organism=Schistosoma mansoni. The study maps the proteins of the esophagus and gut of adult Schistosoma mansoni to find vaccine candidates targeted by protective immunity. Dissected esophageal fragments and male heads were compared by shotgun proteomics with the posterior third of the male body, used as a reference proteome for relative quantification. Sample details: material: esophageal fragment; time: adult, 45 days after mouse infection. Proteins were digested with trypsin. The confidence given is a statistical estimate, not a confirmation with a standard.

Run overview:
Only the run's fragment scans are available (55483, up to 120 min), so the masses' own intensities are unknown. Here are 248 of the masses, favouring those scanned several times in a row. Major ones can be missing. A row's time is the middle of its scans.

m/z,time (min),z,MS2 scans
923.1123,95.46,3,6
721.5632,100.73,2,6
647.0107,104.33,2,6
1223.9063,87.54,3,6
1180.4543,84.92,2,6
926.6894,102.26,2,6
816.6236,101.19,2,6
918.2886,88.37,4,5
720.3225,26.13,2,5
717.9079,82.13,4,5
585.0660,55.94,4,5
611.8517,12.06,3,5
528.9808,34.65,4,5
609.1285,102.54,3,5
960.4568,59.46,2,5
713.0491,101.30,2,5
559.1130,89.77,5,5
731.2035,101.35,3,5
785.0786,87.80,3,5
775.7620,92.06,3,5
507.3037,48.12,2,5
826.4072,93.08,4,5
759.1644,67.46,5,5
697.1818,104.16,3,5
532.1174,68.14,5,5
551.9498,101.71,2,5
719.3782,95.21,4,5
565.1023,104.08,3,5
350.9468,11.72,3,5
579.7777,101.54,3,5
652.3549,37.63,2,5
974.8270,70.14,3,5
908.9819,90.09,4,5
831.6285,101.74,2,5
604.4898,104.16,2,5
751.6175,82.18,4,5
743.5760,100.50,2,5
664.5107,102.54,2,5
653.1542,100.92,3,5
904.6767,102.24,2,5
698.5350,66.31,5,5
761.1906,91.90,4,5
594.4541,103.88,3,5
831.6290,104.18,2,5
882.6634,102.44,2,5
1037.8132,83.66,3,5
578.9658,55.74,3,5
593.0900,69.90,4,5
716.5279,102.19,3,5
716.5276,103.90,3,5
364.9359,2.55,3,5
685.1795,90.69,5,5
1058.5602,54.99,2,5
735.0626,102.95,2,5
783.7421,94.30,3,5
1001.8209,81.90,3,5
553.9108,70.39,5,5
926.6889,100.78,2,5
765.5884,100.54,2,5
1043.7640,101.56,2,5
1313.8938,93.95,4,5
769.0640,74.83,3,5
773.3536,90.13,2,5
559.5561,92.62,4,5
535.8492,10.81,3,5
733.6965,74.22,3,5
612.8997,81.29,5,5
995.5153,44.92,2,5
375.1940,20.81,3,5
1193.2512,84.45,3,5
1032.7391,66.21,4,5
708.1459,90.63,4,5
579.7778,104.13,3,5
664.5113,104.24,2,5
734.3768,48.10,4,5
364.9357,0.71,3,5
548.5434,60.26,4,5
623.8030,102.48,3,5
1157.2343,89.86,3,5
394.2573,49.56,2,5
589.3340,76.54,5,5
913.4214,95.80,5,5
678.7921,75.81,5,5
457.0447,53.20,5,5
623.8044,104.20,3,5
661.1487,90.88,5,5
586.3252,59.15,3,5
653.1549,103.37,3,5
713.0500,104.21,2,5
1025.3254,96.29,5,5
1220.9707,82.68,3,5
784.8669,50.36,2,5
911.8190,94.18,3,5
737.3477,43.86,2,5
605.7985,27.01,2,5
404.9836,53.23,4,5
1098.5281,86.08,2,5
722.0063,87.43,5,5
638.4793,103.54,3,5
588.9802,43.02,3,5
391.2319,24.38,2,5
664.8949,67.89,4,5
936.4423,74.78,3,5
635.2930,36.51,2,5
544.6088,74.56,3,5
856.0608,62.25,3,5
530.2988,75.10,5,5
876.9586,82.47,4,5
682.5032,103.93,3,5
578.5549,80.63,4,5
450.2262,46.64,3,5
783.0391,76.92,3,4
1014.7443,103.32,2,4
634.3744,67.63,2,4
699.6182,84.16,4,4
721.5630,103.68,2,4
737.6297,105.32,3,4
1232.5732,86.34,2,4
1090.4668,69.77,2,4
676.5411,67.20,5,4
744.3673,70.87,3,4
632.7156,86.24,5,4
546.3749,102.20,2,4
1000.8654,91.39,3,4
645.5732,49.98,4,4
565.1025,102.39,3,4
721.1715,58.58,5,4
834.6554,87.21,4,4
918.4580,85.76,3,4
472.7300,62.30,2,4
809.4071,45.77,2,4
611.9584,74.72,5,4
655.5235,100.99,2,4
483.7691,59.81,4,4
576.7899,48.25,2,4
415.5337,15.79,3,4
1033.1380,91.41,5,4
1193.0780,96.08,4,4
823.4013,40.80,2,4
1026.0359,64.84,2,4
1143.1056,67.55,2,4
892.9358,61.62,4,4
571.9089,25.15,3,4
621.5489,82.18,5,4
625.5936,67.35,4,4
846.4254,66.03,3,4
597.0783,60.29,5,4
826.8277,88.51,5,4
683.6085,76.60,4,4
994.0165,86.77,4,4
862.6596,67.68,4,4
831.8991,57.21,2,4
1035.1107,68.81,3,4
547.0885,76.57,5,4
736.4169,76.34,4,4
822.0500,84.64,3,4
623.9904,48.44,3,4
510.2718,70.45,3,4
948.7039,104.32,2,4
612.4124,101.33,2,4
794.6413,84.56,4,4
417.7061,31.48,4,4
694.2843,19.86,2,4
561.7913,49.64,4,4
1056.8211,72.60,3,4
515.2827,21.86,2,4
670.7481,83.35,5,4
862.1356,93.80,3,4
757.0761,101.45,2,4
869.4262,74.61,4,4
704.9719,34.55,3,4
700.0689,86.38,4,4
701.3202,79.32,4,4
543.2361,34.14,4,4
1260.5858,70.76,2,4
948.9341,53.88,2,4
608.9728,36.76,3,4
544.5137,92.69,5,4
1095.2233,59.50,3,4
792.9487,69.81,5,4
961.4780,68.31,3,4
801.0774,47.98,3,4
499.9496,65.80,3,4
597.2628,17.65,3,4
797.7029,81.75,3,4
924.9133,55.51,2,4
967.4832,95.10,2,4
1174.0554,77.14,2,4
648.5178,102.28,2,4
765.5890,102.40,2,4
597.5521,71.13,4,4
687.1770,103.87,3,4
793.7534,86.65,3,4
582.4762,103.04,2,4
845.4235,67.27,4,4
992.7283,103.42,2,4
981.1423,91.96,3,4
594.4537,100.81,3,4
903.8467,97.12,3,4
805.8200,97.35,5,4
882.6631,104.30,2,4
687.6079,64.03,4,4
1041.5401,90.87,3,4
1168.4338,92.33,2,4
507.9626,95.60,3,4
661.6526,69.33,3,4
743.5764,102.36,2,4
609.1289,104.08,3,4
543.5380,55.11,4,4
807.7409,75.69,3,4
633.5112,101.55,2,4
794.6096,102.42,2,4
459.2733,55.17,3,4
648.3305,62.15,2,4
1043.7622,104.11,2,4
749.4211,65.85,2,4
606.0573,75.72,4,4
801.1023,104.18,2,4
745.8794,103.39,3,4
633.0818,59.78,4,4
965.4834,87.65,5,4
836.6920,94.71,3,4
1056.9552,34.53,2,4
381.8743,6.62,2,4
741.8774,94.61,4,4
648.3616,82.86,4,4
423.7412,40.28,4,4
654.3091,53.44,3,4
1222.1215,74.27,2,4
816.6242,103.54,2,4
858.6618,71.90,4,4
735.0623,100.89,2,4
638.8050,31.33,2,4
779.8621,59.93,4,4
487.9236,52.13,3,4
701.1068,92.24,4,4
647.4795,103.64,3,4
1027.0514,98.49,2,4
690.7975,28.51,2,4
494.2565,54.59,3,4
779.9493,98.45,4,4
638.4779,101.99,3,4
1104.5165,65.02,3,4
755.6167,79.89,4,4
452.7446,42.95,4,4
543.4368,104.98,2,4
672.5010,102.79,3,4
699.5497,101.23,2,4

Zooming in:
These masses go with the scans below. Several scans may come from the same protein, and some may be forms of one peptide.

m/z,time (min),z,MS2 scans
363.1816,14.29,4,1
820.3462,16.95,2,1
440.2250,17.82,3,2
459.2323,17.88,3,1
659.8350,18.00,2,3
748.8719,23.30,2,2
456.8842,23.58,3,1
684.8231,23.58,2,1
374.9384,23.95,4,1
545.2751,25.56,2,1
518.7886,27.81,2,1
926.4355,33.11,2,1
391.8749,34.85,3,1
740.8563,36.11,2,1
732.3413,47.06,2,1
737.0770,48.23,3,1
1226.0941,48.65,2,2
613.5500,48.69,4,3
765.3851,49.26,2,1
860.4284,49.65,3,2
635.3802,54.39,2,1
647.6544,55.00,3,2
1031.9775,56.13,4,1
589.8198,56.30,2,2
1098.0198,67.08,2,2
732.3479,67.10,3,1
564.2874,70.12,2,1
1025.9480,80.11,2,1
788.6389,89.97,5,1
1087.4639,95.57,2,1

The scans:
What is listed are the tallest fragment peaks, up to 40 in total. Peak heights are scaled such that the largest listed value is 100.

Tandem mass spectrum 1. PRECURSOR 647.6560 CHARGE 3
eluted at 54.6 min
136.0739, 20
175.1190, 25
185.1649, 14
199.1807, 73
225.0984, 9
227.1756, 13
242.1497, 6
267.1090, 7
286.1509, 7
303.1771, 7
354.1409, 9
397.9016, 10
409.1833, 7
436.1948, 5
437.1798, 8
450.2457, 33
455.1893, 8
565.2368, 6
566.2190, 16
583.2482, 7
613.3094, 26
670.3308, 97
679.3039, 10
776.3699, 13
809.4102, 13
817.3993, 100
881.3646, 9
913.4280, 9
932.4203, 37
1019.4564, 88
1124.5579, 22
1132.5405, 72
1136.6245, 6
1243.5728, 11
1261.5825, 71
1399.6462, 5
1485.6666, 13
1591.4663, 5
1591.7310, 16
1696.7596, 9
Possible sequences:
1. LLQTSHELSDFGYFQR - secure
Annotated peaks: 175.1190 y1, 303.1771 y2, 450.2457 y3, 613.3094 y4, 670.3308 y5, 817.3993 y6, 932.4203 y7, 1019.4564 y8, 1132.5405 y9, 1261.5825 y10, 1485.6666 y12, 227.1756 b2, 809.4102 b7, 1124.5579 b10, 286.1509 y2-17, 1243.5728 y10-18, 1696.7596 y14-18, 199.1807 a2, 225.0984 internal SH, 242.1497 internal LQ, 267.1090 internal HE, 354.1409 internal SHE, 455.1893 internal TSHE, 136.0739 immonium Y

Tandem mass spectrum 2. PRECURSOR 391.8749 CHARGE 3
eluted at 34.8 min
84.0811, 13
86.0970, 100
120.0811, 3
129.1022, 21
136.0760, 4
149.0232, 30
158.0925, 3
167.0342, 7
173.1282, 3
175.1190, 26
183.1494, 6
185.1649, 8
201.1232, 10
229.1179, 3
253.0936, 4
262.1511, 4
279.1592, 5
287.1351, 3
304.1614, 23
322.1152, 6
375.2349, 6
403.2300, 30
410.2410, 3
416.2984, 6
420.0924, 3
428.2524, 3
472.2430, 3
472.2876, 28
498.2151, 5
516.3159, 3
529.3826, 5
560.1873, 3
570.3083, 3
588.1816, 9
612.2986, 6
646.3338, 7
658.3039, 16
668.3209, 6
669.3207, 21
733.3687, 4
Possible sequences:
1. GEKLDDLVER - secure
Annotated peaks: 175.1190 y1, 304.1614 y2, 403.2300 y3, 516.3159 y4, 428.2524 b4, 658.3039 b6, 158.0925 y1-17, 287.1351 y2-17, 410.2410 b4-18, 201.1232 internal LD-28, 229.1179 internal LD, 472.2430 internal KLDD, 84.0811 immonium K-17, 86.0970 immonium L/I

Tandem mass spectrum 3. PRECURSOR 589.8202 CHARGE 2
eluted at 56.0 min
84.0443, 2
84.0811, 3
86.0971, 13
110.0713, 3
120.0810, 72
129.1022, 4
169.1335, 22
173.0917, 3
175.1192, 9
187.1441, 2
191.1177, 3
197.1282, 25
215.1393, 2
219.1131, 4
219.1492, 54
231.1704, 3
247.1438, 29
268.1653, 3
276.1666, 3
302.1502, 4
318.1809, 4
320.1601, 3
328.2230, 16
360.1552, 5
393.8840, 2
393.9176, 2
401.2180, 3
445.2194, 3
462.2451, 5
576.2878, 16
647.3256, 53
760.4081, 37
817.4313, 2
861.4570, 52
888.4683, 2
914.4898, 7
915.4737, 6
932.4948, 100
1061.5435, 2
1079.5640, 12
Possible sequences:
1. VFATLANWTR - secure
Annotated peaks: 175.1192 y1, 276.1666 y2, 462.2451 y3, 576.2878 y4, 647.3256 y5, 760.4081 y6, 861.4570 y7, 932.4948 y8, 1079.5640 y9, 247.1438 b2, 318.1809 b3, 445.2194 y3-17, 914.4898 y8-18, 915.4737 y8-17, 1061.5435 y9-18, 401.2180 b4-18, 219.1492 a2, 173.0917 internal AT, 187.1441 internal TL-28, 191.1177 internal FA-28, 197.1282 internal TL-18, 215.1393 internal TL, 219.1131 internal FA, 302.1502 internal FAT-18, 320.1601 internal FAT, 86.0971 immonium L/I, 120.0810 immonium F

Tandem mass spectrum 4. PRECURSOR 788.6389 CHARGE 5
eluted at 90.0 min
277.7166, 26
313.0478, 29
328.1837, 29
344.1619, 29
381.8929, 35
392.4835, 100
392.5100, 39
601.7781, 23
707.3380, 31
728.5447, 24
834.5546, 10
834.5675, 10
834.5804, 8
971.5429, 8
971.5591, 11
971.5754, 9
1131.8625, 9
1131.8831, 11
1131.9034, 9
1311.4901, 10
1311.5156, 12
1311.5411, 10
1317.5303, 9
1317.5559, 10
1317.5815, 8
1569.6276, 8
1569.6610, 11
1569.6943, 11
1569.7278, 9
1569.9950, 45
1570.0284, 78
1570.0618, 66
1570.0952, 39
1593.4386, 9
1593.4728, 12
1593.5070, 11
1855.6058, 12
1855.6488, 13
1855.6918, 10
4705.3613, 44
Possible sequences: unassigned

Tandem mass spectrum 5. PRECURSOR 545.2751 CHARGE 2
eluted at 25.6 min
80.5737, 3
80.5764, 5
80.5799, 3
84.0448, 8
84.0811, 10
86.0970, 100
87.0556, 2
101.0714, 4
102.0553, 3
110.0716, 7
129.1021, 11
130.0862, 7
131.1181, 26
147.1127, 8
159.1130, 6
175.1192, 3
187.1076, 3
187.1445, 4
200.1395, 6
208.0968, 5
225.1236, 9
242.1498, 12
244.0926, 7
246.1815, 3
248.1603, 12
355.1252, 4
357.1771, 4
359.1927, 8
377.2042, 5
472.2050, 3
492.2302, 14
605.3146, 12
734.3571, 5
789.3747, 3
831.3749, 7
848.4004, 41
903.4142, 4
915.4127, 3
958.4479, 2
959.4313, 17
Possible sequences:
1. LQNELDETK - secure
Annotated peaks: 147.1127 y1, 248.1603 y2, 377.2042 y3, 492.2302 y4, 605.3146 y5, 734.3571 y6, 848.4004 y7, 242.1498 b2, 129.1021 y1-18, 130.0862 y1-17, 359.1927 y3-18, 831.3749 y7-17, 958.4479 y8-18, 959.4313 y8-17, 225.1236 b2-17, 244.0926 internal NE, 357.1771 internal NEL, 472.2050 internal NELD, 84.0448 immonium E-18, 84.0811 immonium K-17, 86.0970 immonium L/I, 87.0556 immonium N, 101.0714 immonium Q, 102.0553 immonium E

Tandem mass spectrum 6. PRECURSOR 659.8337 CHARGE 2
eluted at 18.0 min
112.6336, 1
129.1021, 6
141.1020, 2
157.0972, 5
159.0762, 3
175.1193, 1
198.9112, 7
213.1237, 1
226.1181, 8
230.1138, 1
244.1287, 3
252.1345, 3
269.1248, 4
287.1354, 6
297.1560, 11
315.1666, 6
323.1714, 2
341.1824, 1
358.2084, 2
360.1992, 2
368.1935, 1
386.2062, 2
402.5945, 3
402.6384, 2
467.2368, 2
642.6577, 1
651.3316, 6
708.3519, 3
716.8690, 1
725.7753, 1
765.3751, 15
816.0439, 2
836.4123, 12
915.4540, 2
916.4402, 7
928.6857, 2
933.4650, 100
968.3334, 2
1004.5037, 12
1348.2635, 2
Possible sequences:
1. GVSAAPAGGPGHANR - secure
Annotated peaks: 175.1193 y1, 360.1992 y3, 651.3316 y6, 708.3519 y7, 836.4123 y9, 933.4650 y10, 467.2368 y10^2, 1004.5037 y11, 157.0972 b2, 244.1287 b3, 315.1666 b4, 386.2062 b5, 916.4402 y10-17, 226.1181 b3-18, 297.1560 b4-18, 368.1935 b5-18, 129.1021 a2, 358.2084 a5, 159.0762 internal SA, 230.1138 internal SAA, 269.1248 internal GGPG

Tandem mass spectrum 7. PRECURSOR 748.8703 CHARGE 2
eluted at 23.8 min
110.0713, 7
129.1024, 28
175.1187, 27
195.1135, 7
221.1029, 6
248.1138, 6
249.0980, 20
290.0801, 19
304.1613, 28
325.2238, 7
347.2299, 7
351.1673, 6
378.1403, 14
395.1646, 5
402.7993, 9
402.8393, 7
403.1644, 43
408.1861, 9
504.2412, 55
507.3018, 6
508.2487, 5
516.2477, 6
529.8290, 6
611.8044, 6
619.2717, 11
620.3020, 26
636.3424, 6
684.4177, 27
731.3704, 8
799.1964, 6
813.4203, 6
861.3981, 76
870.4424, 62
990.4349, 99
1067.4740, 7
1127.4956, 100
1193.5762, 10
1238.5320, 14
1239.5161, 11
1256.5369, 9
Possible sequences:
1. KIQHEIEDAEER - secure
Annotated peaks: 175.1187 y1, 304.1613 y2, 504.2412 y4, 619.2717 y5, 861.3981 y7, 990.4349 y8, 1127.4956 y9, 507.3018 b4, 636.3424 b5, 1193.5762 b10, 1238.5320 y10-17, 395.1646 internal QHE, 508.2487 internal IQHE, 110.0713 immonium H

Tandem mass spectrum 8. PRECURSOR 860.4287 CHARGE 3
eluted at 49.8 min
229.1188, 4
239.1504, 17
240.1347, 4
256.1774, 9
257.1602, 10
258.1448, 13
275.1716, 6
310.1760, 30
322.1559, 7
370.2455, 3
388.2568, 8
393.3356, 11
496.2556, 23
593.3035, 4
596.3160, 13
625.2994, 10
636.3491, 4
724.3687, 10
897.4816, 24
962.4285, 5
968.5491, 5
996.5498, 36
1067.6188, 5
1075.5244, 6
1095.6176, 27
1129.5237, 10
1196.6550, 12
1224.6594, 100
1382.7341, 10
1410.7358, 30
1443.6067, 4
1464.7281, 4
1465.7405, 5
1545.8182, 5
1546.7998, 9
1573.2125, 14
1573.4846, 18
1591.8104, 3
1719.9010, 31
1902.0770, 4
Possible sequences:
1. KIQHEIEDAEERADQAEQALQK - uncertain
Annotated peaks: 275.1716 y2, 388.2568 y3, 370.2455 b3, 636.3491 b5, 257.1602 y2-18, 258.1448 y2-17, 897.4816 y8-18
Apparently also in the isolation window: VRPAGDSTLVVEWYK/2 at m/z 860.46, with 256.1774 b2, 310.1760 y2, 496.2556 y3, 596.3160 b6, 625.2994 y4, 724.3687 y5, 996.5498 b10, 1095.6176 b11, 1224.6594 b12, 1410.7358 b13, 1464.7281 y13

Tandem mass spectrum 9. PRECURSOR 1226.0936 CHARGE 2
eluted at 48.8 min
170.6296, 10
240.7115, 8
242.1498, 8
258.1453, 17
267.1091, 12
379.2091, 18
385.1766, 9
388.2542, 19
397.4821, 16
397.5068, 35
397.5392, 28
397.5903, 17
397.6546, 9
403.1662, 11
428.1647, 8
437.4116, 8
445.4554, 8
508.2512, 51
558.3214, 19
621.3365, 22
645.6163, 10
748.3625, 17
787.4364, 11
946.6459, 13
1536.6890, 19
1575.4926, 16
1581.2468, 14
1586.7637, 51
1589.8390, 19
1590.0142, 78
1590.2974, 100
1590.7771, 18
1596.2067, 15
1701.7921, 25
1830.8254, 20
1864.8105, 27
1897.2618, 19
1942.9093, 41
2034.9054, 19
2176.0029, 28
Possible sequences:
1. IQHEIEDAEERADQAEQALQK - secure
Annotated peaks: 388.2542 y3, 787.4364 y7, 1586.7637 y14, 1701.7921 y15, 1830.8254 y16, 242.1498 b2, 379.2091 b3, 508.2512 b4, 621.3365 b5, 1536.6890 b13, 1864.8105 b16, 258.1453 y2-17

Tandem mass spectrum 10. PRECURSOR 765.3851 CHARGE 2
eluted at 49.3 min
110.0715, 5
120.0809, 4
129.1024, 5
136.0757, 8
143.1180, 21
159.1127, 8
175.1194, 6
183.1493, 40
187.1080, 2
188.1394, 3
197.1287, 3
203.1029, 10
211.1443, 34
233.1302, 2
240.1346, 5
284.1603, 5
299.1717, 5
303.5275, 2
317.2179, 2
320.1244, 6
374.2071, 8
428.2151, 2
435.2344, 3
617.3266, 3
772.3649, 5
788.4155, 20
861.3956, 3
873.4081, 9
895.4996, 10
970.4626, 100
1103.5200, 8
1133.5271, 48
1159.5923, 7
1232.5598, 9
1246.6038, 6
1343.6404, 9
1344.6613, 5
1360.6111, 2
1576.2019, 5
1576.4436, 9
Possible sequences:
1. SVPIYPTSYSPYR - secure
Annotated peaks: 175.1194 y1, 435.2344 y3, 772.3649 y6, 873.4081 y7, 970.4626 y8, 1133.5271 y9, 1246.6038 y10, 187.1080 b2, 284.1603 b3, 159.1127 a2, 183.1493 internal PI-28, 197.1287 internal VP, 211.1443 internal PI, 374.2071 internal PIY, 136.0757 immonium Y

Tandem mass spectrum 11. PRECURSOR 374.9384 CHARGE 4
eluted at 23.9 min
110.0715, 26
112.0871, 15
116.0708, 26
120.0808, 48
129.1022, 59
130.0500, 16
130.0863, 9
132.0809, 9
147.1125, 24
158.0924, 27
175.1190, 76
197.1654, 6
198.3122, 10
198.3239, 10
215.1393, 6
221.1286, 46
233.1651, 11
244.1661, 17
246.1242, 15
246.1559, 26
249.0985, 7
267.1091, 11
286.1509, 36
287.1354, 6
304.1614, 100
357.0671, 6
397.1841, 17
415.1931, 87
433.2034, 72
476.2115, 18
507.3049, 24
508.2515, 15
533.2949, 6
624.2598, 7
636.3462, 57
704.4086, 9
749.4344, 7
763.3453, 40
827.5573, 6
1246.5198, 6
Same neutral mass as scan 7, at another charge and at about the same time. Recurring here: scan 7's b4, b5, y1 and y2.
Possible sequences:
1. KIQHEIEDAEER - secure
Annotated peaks: 175.1190 y1, 304.1614 y2, 433.2034 y3, 507.3049 b4, 636.3462 b5, 749.4344 b6, 158.0924 y1-17, 286.1509 y2-18, 287.1354 y2-17, 415.1931 y3-18, 249.0985 internal HE-18, 267.1091 internal HE, 508.2515 internal IQHE, 110.0715 immonium H, 112.0871 immonium R-17

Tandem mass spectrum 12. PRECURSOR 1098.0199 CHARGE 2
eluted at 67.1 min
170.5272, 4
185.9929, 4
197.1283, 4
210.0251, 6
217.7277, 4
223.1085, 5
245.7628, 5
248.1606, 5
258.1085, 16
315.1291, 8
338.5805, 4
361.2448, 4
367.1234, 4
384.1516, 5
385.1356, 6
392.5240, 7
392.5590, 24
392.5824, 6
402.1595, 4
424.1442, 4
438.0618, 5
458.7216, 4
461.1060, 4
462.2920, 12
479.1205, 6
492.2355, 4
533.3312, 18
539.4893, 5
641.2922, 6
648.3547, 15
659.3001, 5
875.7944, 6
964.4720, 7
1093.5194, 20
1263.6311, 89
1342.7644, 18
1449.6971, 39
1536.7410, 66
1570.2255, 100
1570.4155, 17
Possible sequences:
1. GSQEGSISWGLENMADATLTK - secure
Annotated peaks: 248.1606 y2, 361.2448 y3, 462.2920 y4, 533.3312 y5, 648.3547 y6, 964.4720 y9, 1093.5194 y10, 1263.6311 y12, 1449.6971 y13, 1536.7410 y14, 402.1595 b4, 659.3001 b7, 384.1516 b4-18, 385.1356 b4-17, 641.2922 b7-18, 258.1085 internal QE, 315.1291 internal QEG

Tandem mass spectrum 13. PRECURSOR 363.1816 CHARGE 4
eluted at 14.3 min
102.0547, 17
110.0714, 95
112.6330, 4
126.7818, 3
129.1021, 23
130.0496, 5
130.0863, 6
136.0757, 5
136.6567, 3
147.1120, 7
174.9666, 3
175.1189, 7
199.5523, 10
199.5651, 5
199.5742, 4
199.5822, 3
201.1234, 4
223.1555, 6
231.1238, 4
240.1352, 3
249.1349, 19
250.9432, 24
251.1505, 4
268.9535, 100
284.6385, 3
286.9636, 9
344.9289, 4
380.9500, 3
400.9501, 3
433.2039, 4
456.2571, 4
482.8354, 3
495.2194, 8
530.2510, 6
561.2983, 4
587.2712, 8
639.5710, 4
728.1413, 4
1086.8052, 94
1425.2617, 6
Possible sequences: unknown

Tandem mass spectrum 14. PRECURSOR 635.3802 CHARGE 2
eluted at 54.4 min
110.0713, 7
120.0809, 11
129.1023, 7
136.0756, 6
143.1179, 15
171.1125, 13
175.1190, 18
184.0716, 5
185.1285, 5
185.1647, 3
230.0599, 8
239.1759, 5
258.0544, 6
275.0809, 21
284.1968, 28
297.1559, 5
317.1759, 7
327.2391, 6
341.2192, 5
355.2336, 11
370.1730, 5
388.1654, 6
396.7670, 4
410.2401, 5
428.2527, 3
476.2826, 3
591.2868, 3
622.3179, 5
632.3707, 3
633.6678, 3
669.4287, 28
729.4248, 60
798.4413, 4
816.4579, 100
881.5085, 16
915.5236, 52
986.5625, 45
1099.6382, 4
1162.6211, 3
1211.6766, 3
Possible sequences:
1. GLLAVSPGVSLTR - secure
Annotated peaks: 175.1190 y1, 476.2826 y4, 632.3707 y6, 729.4248 y7, 816.4579 y8, 915.5236 y9, 986.5625 y10, 1099.6382 y11, 171.1125 b2, 284.1968 b3, 355.2336 b4, 881.5085 b10, 798.4413 y8-18, 143.1179 a2, 327.2391 a4, 185.1285 internal LA

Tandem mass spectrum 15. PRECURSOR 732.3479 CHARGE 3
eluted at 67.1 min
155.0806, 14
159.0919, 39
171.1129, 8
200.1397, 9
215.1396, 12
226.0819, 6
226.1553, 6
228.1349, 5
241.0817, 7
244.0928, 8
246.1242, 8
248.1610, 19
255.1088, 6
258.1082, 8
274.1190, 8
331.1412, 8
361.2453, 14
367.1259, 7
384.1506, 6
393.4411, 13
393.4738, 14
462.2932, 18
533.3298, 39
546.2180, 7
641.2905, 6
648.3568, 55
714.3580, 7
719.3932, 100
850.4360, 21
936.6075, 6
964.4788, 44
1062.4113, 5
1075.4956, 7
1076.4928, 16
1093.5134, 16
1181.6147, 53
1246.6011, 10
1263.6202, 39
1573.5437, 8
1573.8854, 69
Same neutral mass as scan 12, at another charge and at about the same time. Recurring here: scan 12's y2, y3, y4, y5, y6, y9, y10 and y12.
Possible sequences:
1. GSQEGSISWGLENMADATLTK - secure
Annotated peaks: 248.1610 y2, 361.2453 y3, 462.2932 y4, 533.3298 y5, 648.3568 y6, 719.3932 y7, 850.4360 y8, 964.4788 y9, 1093.5134 y10, 1263.6202 y12, 546.2180 b6, 1076.4928 y10-17, 1246.6011 y12-17, 255.1088 b3-18, 384.1506 b4-18, 641.2905 b7-18, 171.1129 internal GL, 215.1396 internal TL, 226.0819 internal EN-18, 244.0928 internal EN, 246.1242 internal SW-28, 258.1082 internal QE, 274.1190 internal SW, 331.1412 internal SWG, 159.0919 immonium W

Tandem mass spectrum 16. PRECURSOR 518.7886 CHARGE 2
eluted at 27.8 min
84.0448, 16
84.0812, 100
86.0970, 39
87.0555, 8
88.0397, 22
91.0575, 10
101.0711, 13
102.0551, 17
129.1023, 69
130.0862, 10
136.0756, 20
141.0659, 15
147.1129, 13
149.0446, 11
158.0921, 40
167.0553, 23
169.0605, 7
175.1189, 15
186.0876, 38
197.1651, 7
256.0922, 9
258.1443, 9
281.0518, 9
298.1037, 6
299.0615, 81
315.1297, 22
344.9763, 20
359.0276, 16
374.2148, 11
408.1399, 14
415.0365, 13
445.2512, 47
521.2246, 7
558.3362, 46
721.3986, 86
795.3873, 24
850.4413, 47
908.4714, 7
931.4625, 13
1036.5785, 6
Possible sequences:
1. KIDEYLQK - probable
Annotated peaks: 147.1129 y1, 795.3873 y6, 908.4714 y7, 129.1023 y1-18, 130.0862 y1-17, 258.1443 y2-17, 84.0448 immonium E-18, 84.0812 immonium K-17, 86.0970 immonium L/I, 88.0397 immonium D, 101.0711 immonium Q, 102.0551 immonium E, 136.0756 immonium Y
Apparently also in the isolation window: NAEYLAQAR/2 at m/z 518.26, with 175.1189 y1, 186.0876 b2, 315.1297 b3, 374.2148 y3, 445.2512 y4, 558.3362 y5, 721.3986 y6, 850.4413 y7

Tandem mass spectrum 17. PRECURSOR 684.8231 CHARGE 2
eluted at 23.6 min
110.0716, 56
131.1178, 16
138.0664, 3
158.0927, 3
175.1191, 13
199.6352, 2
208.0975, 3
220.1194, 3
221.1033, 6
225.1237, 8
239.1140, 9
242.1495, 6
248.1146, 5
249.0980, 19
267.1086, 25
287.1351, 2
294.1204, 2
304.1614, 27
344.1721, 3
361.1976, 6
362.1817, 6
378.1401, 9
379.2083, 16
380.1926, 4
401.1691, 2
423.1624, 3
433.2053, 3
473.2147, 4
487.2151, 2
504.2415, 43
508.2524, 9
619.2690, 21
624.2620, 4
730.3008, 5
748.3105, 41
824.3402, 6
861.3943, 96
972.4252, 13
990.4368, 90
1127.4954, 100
Relative to scan 11, this peptide measures about 128.09 Da lighter. The peaks in common include that scan's y1, y2 and y3. Moved by the same mass: scan 11's b4 to 379.2083 (b3 here), b5 to 508.2524 (b4 here).
Possible sequences:
1. IQHEIEDAEER - secure
Annotated peaks: 175.1191 y1, 304.1614 y2, 433.2053 y3, 504.2415 y4, 619.2690 y5, 748.3105 y6, 861.3943 y7, 990.4368 y8, 1127.4954 y9, 242.1495 b2, 379.2083 b3, 508.2524 b4, 158.0927 y1-17, 287.1351 y2-17, 487.2151 y4-17, 730.3008 y6-18, 972.4252 y8-18, 225.1237 b2-17, 361.1976 b3-18, 362.1817 b3-17, 239.1140 internal HE-28, 249.0980 internal HE-18, 267.1086 internal HE, 380.1926 internal HEI, 110.0716 immonium H

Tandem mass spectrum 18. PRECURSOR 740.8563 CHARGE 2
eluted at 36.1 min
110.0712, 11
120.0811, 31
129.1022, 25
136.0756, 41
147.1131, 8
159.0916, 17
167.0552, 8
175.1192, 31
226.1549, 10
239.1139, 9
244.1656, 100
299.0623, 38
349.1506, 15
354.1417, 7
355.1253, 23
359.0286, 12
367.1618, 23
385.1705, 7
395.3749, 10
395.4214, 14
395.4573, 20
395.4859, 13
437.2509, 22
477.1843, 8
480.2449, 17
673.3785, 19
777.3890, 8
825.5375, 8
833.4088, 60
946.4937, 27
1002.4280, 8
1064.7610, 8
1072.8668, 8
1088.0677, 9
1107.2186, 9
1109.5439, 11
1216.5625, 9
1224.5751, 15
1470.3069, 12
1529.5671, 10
Possible sequences:
1. QQDYIC[Carbamidomethyl]HVYVR - secure
Annotated peaks: 175.1192 y1, 437.2509 y3, 673.3785 y5, 833.4088 y6, 946.4937 y7, 1224.5751 y9, 239.1139 b2-18, 354.1417 b3-18, 355.1253 b3-17, 110.0712 immonium H, 136.0756 immonium Y

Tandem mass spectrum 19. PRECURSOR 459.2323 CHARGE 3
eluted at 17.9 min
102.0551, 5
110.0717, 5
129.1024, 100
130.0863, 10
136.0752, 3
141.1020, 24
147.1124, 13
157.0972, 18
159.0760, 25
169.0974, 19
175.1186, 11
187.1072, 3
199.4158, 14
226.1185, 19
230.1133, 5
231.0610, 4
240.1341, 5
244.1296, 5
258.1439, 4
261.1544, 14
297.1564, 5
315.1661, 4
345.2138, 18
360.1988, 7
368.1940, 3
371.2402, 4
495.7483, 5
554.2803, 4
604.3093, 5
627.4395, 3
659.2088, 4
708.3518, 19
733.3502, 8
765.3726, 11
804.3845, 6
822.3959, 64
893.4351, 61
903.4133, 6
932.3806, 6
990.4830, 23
Relative to scan 6, this peptide measures about 57.02 Da heavier. Recurring here: that scan's b2, b3, b4, y1 and y3. Shifted by that mass, divided by the ion's charge: that scan's y6 to 708.3518, y7 to 765.3726, y9 to 893.4351, y10 to 990.4830, y10^2 to 495.7483.
Possible sequences:
1. GVSAAPAGGPGH[Carbamidomethyl]ANR - favoured
Annotated peaks: 175.1186 y1, 360.1988 y3, 554.2803 y4, 708.3518 y6, 765.3726 y7, 893.4351 y9, 990.4830 y10, 495.7483 y10^2, 157.0972 b2, 244.1296 b3, 315.1661 b4, 226.1185 b3-18, 297.1564 b4-18, 368.1940 b5-18, 129.1024 a2, 141.1020 internal AP-28, 159.0760 internal SA, 169.0974 internal AP, 187.1072 internal VS, 230.1133 internal SAA, 240.1341 internal AAP, 258.1439 internal VSA, 110.0717 immonium H

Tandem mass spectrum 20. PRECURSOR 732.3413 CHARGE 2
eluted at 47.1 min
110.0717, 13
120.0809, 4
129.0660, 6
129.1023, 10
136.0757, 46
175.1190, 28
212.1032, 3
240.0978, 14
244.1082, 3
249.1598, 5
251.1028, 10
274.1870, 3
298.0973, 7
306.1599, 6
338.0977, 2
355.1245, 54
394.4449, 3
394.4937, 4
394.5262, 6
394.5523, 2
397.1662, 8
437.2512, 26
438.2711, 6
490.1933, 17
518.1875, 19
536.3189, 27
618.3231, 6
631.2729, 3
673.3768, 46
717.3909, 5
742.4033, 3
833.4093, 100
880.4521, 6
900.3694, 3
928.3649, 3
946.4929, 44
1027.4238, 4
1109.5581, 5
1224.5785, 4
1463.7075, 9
Relative to scan 18, the neutral mass is about 17.03 Da lighter. Shared peaks include that scan's y1, y3, y5, y6, y7 and y9.
Possible sequences:
1. [Gln->pyro-Glu]-QQDYIC[Carbamidomethyl]HVYVR - secure
Annotated peaks: 175.1190 y1, 274.1870 y2, 437.2512 y3, 536.3189 y4, 673.3768 y5, 833.4093 y6, 946.4929 y7, 1109.5581 y8, 1224.5785 y9, 240.0978 b2, 355.1245 b3, 518.1875 b4, 631.2729 b5, 928.3649 b7, 1027.4238 b8, 338.0977 b3-17, 212.1032 a2, 490.1933 a4, 900.3694 a7, 298.0973 internal C[Carbamidomethyl]H, 397.1662 internal C[Carbamidomethyl]HV, 110.0717 immonium H, 136.0757 immonium Y

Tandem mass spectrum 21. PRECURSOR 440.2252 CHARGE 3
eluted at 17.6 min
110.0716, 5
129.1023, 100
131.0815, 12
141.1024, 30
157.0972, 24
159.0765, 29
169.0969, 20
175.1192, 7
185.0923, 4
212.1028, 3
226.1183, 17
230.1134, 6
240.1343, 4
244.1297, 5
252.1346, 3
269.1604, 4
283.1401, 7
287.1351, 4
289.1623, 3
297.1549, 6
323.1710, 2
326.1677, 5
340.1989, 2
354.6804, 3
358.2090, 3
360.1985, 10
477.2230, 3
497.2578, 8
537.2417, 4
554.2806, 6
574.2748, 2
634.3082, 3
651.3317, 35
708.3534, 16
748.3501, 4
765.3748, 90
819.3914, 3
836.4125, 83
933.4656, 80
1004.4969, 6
Same neutral mass as scan 6, at another charge and at about the same time. Recurring here: that scan's b3, y1, y3, y6, y7, y9, y10 and y11.
Possible sequences:
1. GVSAAPAGGPGHANR - secure
Annotated peaks: 175.1192 y1, 289.1623 y2, 360.1985 y3, 497.2578 y4, 554.2806 y5, 651.3317 y6, 326.1677 y6^2, 708.3534 y7, 354.6804 y7^2, 836.4125 y9, 933.4656 y10, 1004.4969 y11, 157.0972 b2, 244.1297 b3, 634.3082 y6-17, 748.3501 y8-17, 819.3914 y9-17, 226.1183 b3-18, 297.1549 b4-18, 129.1023 a2, 131.0815 internal SA-28, 141.1024 internal AP-28, 159.0765 internal SA, 169.0969 internal AP, 212.1028 internal GGP, 230.1134 internal SAA, 240.1343 internal AAP, 283.1401 internal PAGG, 477.2230 internal PGHAN, 110.0716 immonium H

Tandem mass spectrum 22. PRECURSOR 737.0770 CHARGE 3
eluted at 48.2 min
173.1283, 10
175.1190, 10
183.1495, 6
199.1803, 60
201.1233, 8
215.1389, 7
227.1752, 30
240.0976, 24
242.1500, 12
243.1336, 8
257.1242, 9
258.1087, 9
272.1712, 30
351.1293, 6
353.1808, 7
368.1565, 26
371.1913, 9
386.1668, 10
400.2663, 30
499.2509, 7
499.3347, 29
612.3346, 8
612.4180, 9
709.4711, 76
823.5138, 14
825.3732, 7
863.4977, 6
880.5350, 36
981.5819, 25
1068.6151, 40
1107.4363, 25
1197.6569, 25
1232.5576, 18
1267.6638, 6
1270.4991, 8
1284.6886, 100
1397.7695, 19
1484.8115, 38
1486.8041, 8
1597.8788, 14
Possible sequences:
1. ILEQQLSISESTGNPIVKPR - secure
Annotated peaks: 175.1190 y1, 272.1712 y2, 400.2663 y3, 499.3347 y4, 612.4180 y5, 709.4711 y6, 823.5138 y7, 880.5350 y8, 981.5819 y9, 1068.6151 y10, 1197.6569 y11, 1284.6886 y12, 1397.7695 y13, 1484.8115 y14, 1597.8788 y15, 227.1752 b2, 612.3346 b5, 1267.6638 y12-17, 199.1803 a2, 173.1283 internal LS-28, 201.1233 internal LS, 215.1389 internal LE-28, 240.0976 internal EQ-18, 242.1500 internal QL, 243.1336 internal LE, 257.1242 internal QQ, 258.1087 internal EQ, 353.1808 internal LEQ-18, 368.1565 internal EQQ-18, 371.1913 internal LEQ, 386.1668 internal EQQ, 499.2509 internal LEQQ

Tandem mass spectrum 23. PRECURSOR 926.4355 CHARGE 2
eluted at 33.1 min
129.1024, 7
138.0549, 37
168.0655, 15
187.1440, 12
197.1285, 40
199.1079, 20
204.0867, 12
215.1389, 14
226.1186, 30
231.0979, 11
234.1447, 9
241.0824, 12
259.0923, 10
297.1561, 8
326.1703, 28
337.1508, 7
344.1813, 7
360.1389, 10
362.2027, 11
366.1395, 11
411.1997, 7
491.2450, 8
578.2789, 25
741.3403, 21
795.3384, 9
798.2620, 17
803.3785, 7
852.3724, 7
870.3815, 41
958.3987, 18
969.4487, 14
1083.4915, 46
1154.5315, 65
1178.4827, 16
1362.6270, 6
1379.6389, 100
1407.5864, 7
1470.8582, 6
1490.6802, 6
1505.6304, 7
Possible sequences:
1. LTEEPQANVEYSEQSK - secure
Annotated peaks: 234.1447 y2, 362.2027 y3, 491.2450 y4, 578.2789 y5, 741.3403 y6, 870.3815 y7, 969.4487 y8, 1083.4915 y9, 1154.5315 y10, 1379.6389 y12, 215.1389 b2, 344.1813 b3, 129.1024 y1-18, 852.3724 y7-18, 1362.6270 y12-17, 197.1285 b2-18, 326.1703 b3-18, 187.1440 a2, 226.1186 internal PQ, 231.0979 internal TE, 241.0824 internal EE-18, 259.0923 internal EE, 297.1561 internal PQA, 360.1389 internal TEE, 411.1997 internal PQAN

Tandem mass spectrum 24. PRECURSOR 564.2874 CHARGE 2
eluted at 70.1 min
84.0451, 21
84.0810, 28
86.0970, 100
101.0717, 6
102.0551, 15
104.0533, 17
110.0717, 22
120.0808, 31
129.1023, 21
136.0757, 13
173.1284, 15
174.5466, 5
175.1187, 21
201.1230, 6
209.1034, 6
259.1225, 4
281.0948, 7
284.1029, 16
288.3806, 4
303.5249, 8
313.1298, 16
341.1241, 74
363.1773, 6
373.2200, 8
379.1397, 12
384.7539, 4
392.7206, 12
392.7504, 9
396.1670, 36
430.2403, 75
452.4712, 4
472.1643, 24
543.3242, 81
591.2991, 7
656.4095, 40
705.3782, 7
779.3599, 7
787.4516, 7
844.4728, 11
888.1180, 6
Possible sequences:
1. WN[Ammonia-loss]GMILGPTR - favoured
Annotated peaks: 175.1187 y1, 373.2200 y3, 430.2403 y4, 543.3242 y5, 656.4095 y6, 787.4516 y7, 844.4728 y8, 284.1029 b2, 341.1241 b3, 472.1643 b4, 313.1298 a3, 86.0970 immonium L/I, 104.0533 immonium M

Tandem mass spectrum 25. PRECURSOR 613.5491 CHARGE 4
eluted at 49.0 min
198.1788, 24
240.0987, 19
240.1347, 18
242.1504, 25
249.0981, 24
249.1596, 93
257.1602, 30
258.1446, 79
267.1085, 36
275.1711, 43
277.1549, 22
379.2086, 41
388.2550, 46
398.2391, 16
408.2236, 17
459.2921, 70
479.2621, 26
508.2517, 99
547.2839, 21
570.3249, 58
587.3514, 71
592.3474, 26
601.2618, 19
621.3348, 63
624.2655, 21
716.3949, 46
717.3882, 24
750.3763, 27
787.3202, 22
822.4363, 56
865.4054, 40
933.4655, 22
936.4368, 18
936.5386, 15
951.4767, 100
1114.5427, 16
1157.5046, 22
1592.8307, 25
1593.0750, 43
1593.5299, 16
The same neutral mass as scan 9, at another charge and at about the same time. The peaks in common include that scan's b2, b3, b4, b5 and y3.
Possible sequences:
1. IQHEIEDAEERADQAEQALQK - secure
Annotated peaks: 275.1711 y2, 388.2550 y3, 459.2921 y4, 587.3514 y5, 716.3949 y6, 242.1504 b2, 379.2086 b3, 508.2517 b4, 621.3348 b5, 750.3763 b6, 865.4054 b7, 936.4368 b8, 257.1602 y2-18, 258.1446 y2-17, 570.3249 y5-17, 249.0981 internal HE-18, 267.1085 internal HE

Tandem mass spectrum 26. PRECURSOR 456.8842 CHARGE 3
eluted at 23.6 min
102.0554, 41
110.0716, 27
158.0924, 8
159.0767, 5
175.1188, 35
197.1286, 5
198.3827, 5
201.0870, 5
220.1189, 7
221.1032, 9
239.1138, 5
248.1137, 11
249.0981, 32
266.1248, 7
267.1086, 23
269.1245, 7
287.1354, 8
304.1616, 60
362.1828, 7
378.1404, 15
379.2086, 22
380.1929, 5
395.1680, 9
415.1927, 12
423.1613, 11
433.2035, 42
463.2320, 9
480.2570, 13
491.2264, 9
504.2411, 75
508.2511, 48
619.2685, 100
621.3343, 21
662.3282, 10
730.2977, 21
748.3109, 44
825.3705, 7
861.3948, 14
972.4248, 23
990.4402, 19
The same neutral mass as scan 17, in a different charge state and at about the same time. The peaks in common include that scan's y1, y2, y3, y4, y5, y6, y7 and y8.
Possible sequences:
1. IQHEIEDAEER - secure
Annotated peaks: 175.1188 y1, 304.1616 y2, 433.2035 y3, 504.2411 y4, 619.2685 y5, 748.3109 y6, 861.3948 y7, 990.4402 y8, 379.2086 b3, 508.2511 b4, 621.3343 b5, 158.0924 y1-17, 287.1354 y2-17, 415.1927 y3-18, 730.2977 y6-18, 972.4248 y8-18, 362.1828 b3-17, 491.2264 b4-17, 480.2570 a4, 201.0870 internal AE, 239.1138 internal HE-28, 249.0981 internal HE-18, 266.1248 internal QH, 267.1086 internal HE, 380.1929 internal HEI, 395.1680 internal QHE, 102.0554 immonium E, 110.0716 immonium H

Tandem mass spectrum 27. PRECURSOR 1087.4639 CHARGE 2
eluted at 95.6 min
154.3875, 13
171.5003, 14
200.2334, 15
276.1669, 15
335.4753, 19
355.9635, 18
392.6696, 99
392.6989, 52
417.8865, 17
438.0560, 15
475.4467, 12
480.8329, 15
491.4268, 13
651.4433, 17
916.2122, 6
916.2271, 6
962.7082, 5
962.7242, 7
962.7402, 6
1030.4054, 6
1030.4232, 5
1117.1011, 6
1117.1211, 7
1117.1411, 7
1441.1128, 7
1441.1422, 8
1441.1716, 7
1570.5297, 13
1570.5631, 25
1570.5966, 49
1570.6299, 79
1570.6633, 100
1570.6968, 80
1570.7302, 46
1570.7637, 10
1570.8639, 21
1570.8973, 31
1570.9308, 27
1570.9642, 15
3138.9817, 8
Possible sequences: no confident match

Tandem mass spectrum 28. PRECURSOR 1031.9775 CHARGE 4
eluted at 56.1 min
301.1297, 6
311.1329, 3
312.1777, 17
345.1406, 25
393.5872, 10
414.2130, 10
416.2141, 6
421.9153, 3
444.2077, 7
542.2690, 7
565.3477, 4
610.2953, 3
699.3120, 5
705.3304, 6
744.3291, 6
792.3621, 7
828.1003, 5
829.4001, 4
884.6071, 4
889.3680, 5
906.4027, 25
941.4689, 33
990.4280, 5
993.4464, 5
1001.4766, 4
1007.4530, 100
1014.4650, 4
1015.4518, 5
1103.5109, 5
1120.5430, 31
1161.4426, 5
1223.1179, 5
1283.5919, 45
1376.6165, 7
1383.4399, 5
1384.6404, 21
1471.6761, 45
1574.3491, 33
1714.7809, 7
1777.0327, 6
Possible sequences:
1. TENVNWINATPSNLHSQNDLYNQSTYITNSYTEHR - probable
Annotated peaks: 312.1777 y2, 542.2690 y4, 705.3304 y5, 792.3621 y6, 906.4027 y7, 1007.4530 y8, 1120.5430 y9, 1283.5919 y10, 1384.6404 y11, 1471.6761 y12, 345.1406 b3, 444.2077 b4, 744.3291 b6, 990.4280 y8-17, 1103.5109 y9-17, 416.2141 a4, 301.1297 internal NW, 414.2130 internal NWI

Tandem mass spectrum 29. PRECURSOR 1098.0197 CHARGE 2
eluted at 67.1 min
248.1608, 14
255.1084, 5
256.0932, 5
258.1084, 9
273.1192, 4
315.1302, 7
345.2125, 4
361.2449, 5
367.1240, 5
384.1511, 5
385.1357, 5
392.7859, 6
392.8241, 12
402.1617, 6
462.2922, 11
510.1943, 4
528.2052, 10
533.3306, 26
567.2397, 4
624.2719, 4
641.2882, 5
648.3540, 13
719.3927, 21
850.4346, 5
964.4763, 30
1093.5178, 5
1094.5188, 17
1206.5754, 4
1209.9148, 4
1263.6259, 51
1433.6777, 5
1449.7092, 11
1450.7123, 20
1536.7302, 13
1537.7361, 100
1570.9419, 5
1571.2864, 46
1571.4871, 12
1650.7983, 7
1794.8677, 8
The same precursor as scan 12 and at about the same time. The peaks in common include that scan's y4, y5, y6, y9, y10, y12, y13 and y14.
Possible sequences:
1. GSQEGSISWGLENMADATLTK - secure
Annotated peaks: 248.1608 y2, 361.2449 y3, 462.2922 y4, 533.3306 y5, 648.3540 y6, 719.3927 y7, 850.4346 y8, 964.4763 y9, 1093.5178 y10, 1263.6259 y12, 1449.7092 y13, 1536.7302 y14, 273.1192 b3, 402.1617 b4, 255.1084 b3-18, 256.0932 b3-17, 384.1511 b4-18, 385.1357 b4-17, 528.2052 b6-18, 641.2882 b7-18, 258.1084 internal QE, 315.1302 internal QEG

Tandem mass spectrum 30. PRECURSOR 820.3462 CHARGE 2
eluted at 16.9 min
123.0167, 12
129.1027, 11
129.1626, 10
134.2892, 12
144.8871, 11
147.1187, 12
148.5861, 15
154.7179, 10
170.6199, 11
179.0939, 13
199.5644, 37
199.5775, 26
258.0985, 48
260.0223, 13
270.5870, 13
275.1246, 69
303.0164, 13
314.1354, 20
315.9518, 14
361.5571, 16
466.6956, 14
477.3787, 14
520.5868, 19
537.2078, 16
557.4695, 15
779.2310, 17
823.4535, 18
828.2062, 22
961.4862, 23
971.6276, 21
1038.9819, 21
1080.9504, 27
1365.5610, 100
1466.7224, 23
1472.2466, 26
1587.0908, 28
Possible sequences:
1. HHSFTSDDENASHR - uncertain
Annotated peaks: 1365.5610 y12, 275.1246 b2

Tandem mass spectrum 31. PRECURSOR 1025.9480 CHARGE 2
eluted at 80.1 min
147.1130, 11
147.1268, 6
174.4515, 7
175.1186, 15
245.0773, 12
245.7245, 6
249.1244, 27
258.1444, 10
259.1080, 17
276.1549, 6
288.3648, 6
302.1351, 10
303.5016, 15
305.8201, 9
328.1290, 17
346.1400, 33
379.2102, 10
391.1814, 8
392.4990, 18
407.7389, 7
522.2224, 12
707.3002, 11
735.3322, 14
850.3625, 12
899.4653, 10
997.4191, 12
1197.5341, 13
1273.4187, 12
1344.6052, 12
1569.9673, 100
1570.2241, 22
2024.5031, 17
Possible sequences:
1. EFSVDEFSLFDNVMDEK - secure
Annotated peaks: 147.1130 y1, 276.1549 y2, 391.1814 y3, 522.2224 y4, 735.3322 y6, 850.3625 y7, 997.4191 y8, 1197.5341 y10, 1344.6052 y11, 707.3002 b6, 258.1444 y2-18, 259.1080 b2-18, 346.1400 b3-18, 249.1244 a2, 302.1351 internal SVD

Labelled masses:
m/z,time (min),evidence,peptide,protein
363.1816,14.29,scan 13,no label,-
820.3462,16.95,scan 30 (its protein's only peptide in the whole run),HHSFTSDDENASHR (uncertain),"Putative progestin and adipoq receptor family member VI (G4VCE0), if the peptide is right (rests on one peptide)"
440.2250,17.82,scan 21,GVSAAPAGGPGHANR,Paramyosin (A0A3Q0KIP4)
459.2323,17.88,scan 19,GVSAAPAGGPGH[Carbamidomethyl]ANR (uncertain),"Paramyosin (A0A3Q0KIP4), if the peptide is right"
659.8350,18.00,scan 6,GVSAAPAGGPGHANR,Paramyosin (A0A3Q0KIP4)
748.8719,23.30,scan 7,KIQHEIEDAEER,Paramyosin (A0A3Q0KIP4)
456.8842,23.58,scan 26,IQHEIEDAEER,Paramyosin (A0A3Q0KIP4)
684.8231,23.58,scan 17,IQHEIEDAEER,Paramyosin (A0A3Q0KIP4)
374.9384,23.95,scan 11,KIQHEIEDAEER,Paramyosin (A0A3Q0KIP4)
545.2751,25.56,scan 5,LQNELDETK,Putative snare protein ykt6 (G4VBI3)
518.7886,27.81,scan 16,KIDEYLQK,Putative snare protein ykt6 (G4VBI3)
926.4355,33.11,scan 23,LTEEPQANVEYSEQSK,PDZ domain-containing protein (A0A5K4F5C9)
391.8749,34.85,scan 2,GEKLDDLVER,Putative snare protein ykt6 (G4VBI3)
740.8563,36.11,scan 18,QQDYIC[Carbamidomethyl]HVYVR,Putative snare protein ykt6 (G4VBI3)
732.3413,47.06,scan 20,[Gln->pyro-Glu]-QQDYIC[Carbamidomethyl]HVYVR,Putative snare protein ykt6 (G4VBI3)
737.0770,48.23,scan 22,ILEQQLSISESTGNPIVKPR,PDZ domain-containing protein (A0A5K4F5C9)
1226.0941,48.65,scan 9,IQHEIEDAEERADQAEQALQK,Paramyosin (A0A3Q0KIP4)
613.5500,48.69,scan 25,IQHEIEDAEERADQAEQALQK,Paramyosin (A0A3Q0KIP4)
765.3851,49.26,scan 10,SVPIYPTSYSPYR,PDZ domain-containing protein (A0A5K4F5C9)
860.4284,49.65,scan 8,KIQHEIEDAEERADQAEQALQK (uncertain),"Paramyosin (A0A3Q0KIP4), if the peptide is right"
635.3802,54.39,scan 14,GLLAVSPGVSLTR,"Camp-dependent protein kinase type I-beta regulatory subunit, putative (A0A3Q0KDY6)"
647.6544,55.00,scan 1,LLQTSHELSDFGYFQR,Putative snare protein ykt6 (G4VBI3)
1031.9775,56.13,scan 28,TENVNWINATPSNLHSQNDLYNQSTYITNSYTEHR,PDZ domain-containing protein (A0A5K4F5C9)
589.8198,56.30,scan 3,VFATLANWTR,Ubiquitin conjugating enzyme variant (Q2MK72)
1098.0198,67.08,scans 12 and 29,GSQEGSISWGLENMADATLTK,Ubiquitin conjugating enzyme variant (Q2MK72)
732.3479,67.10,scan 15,GSQEGSISWGLENMADATLTK,Ubiquitin conjugating enzyme variant (Q2MK72)
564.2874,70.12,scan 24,WN[Ammonia-loss]GMILGPTR (uncertain),"Ubiquitin conjugating enzyme variant (Q2MK72), if the peptide is right"
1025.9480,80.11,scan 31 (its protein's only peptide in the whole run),EFSVDEFSLFDNVMDEK,Anoctamin (A0A5K4FED7) (rests on one peptide)
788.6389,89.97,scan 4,no label,-
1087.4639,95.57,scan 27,no label,-

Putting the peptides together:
- Scans 1, 2, 5, 16, 18 and 20: 5 peptides of Putative snare protein ykt6 (G4VBI3). These scans cover residues 18-33, 61-71, 122-129, 142-150 and 164-173 of its 198 residues.
- Scans 3, 12, 15 and 29: 2 peptides of Ubiquitin conjugating enzyme variant (Q2MK72). These scans cover residues 31-51 and 108-117 of its 149 residues. Scan 24 may belong here too.
- Scans 6, 7, 9, 11, 17, 21, 25 and 26: 4 peptides of Paramyosin (A0A3Q0KIP4). These scans cover residues 1884-1905 and 1919-1933 of its 1946 residues. Scans 8 and 19 may belong here too.
- Scans 10, 22, 23 and 28: 4 peptides of PDZ domain-containing protein (A0A5K4F5C9). These scans cover residues 261-276, 525-544, 654-688 and 695-707 of its 709 residues.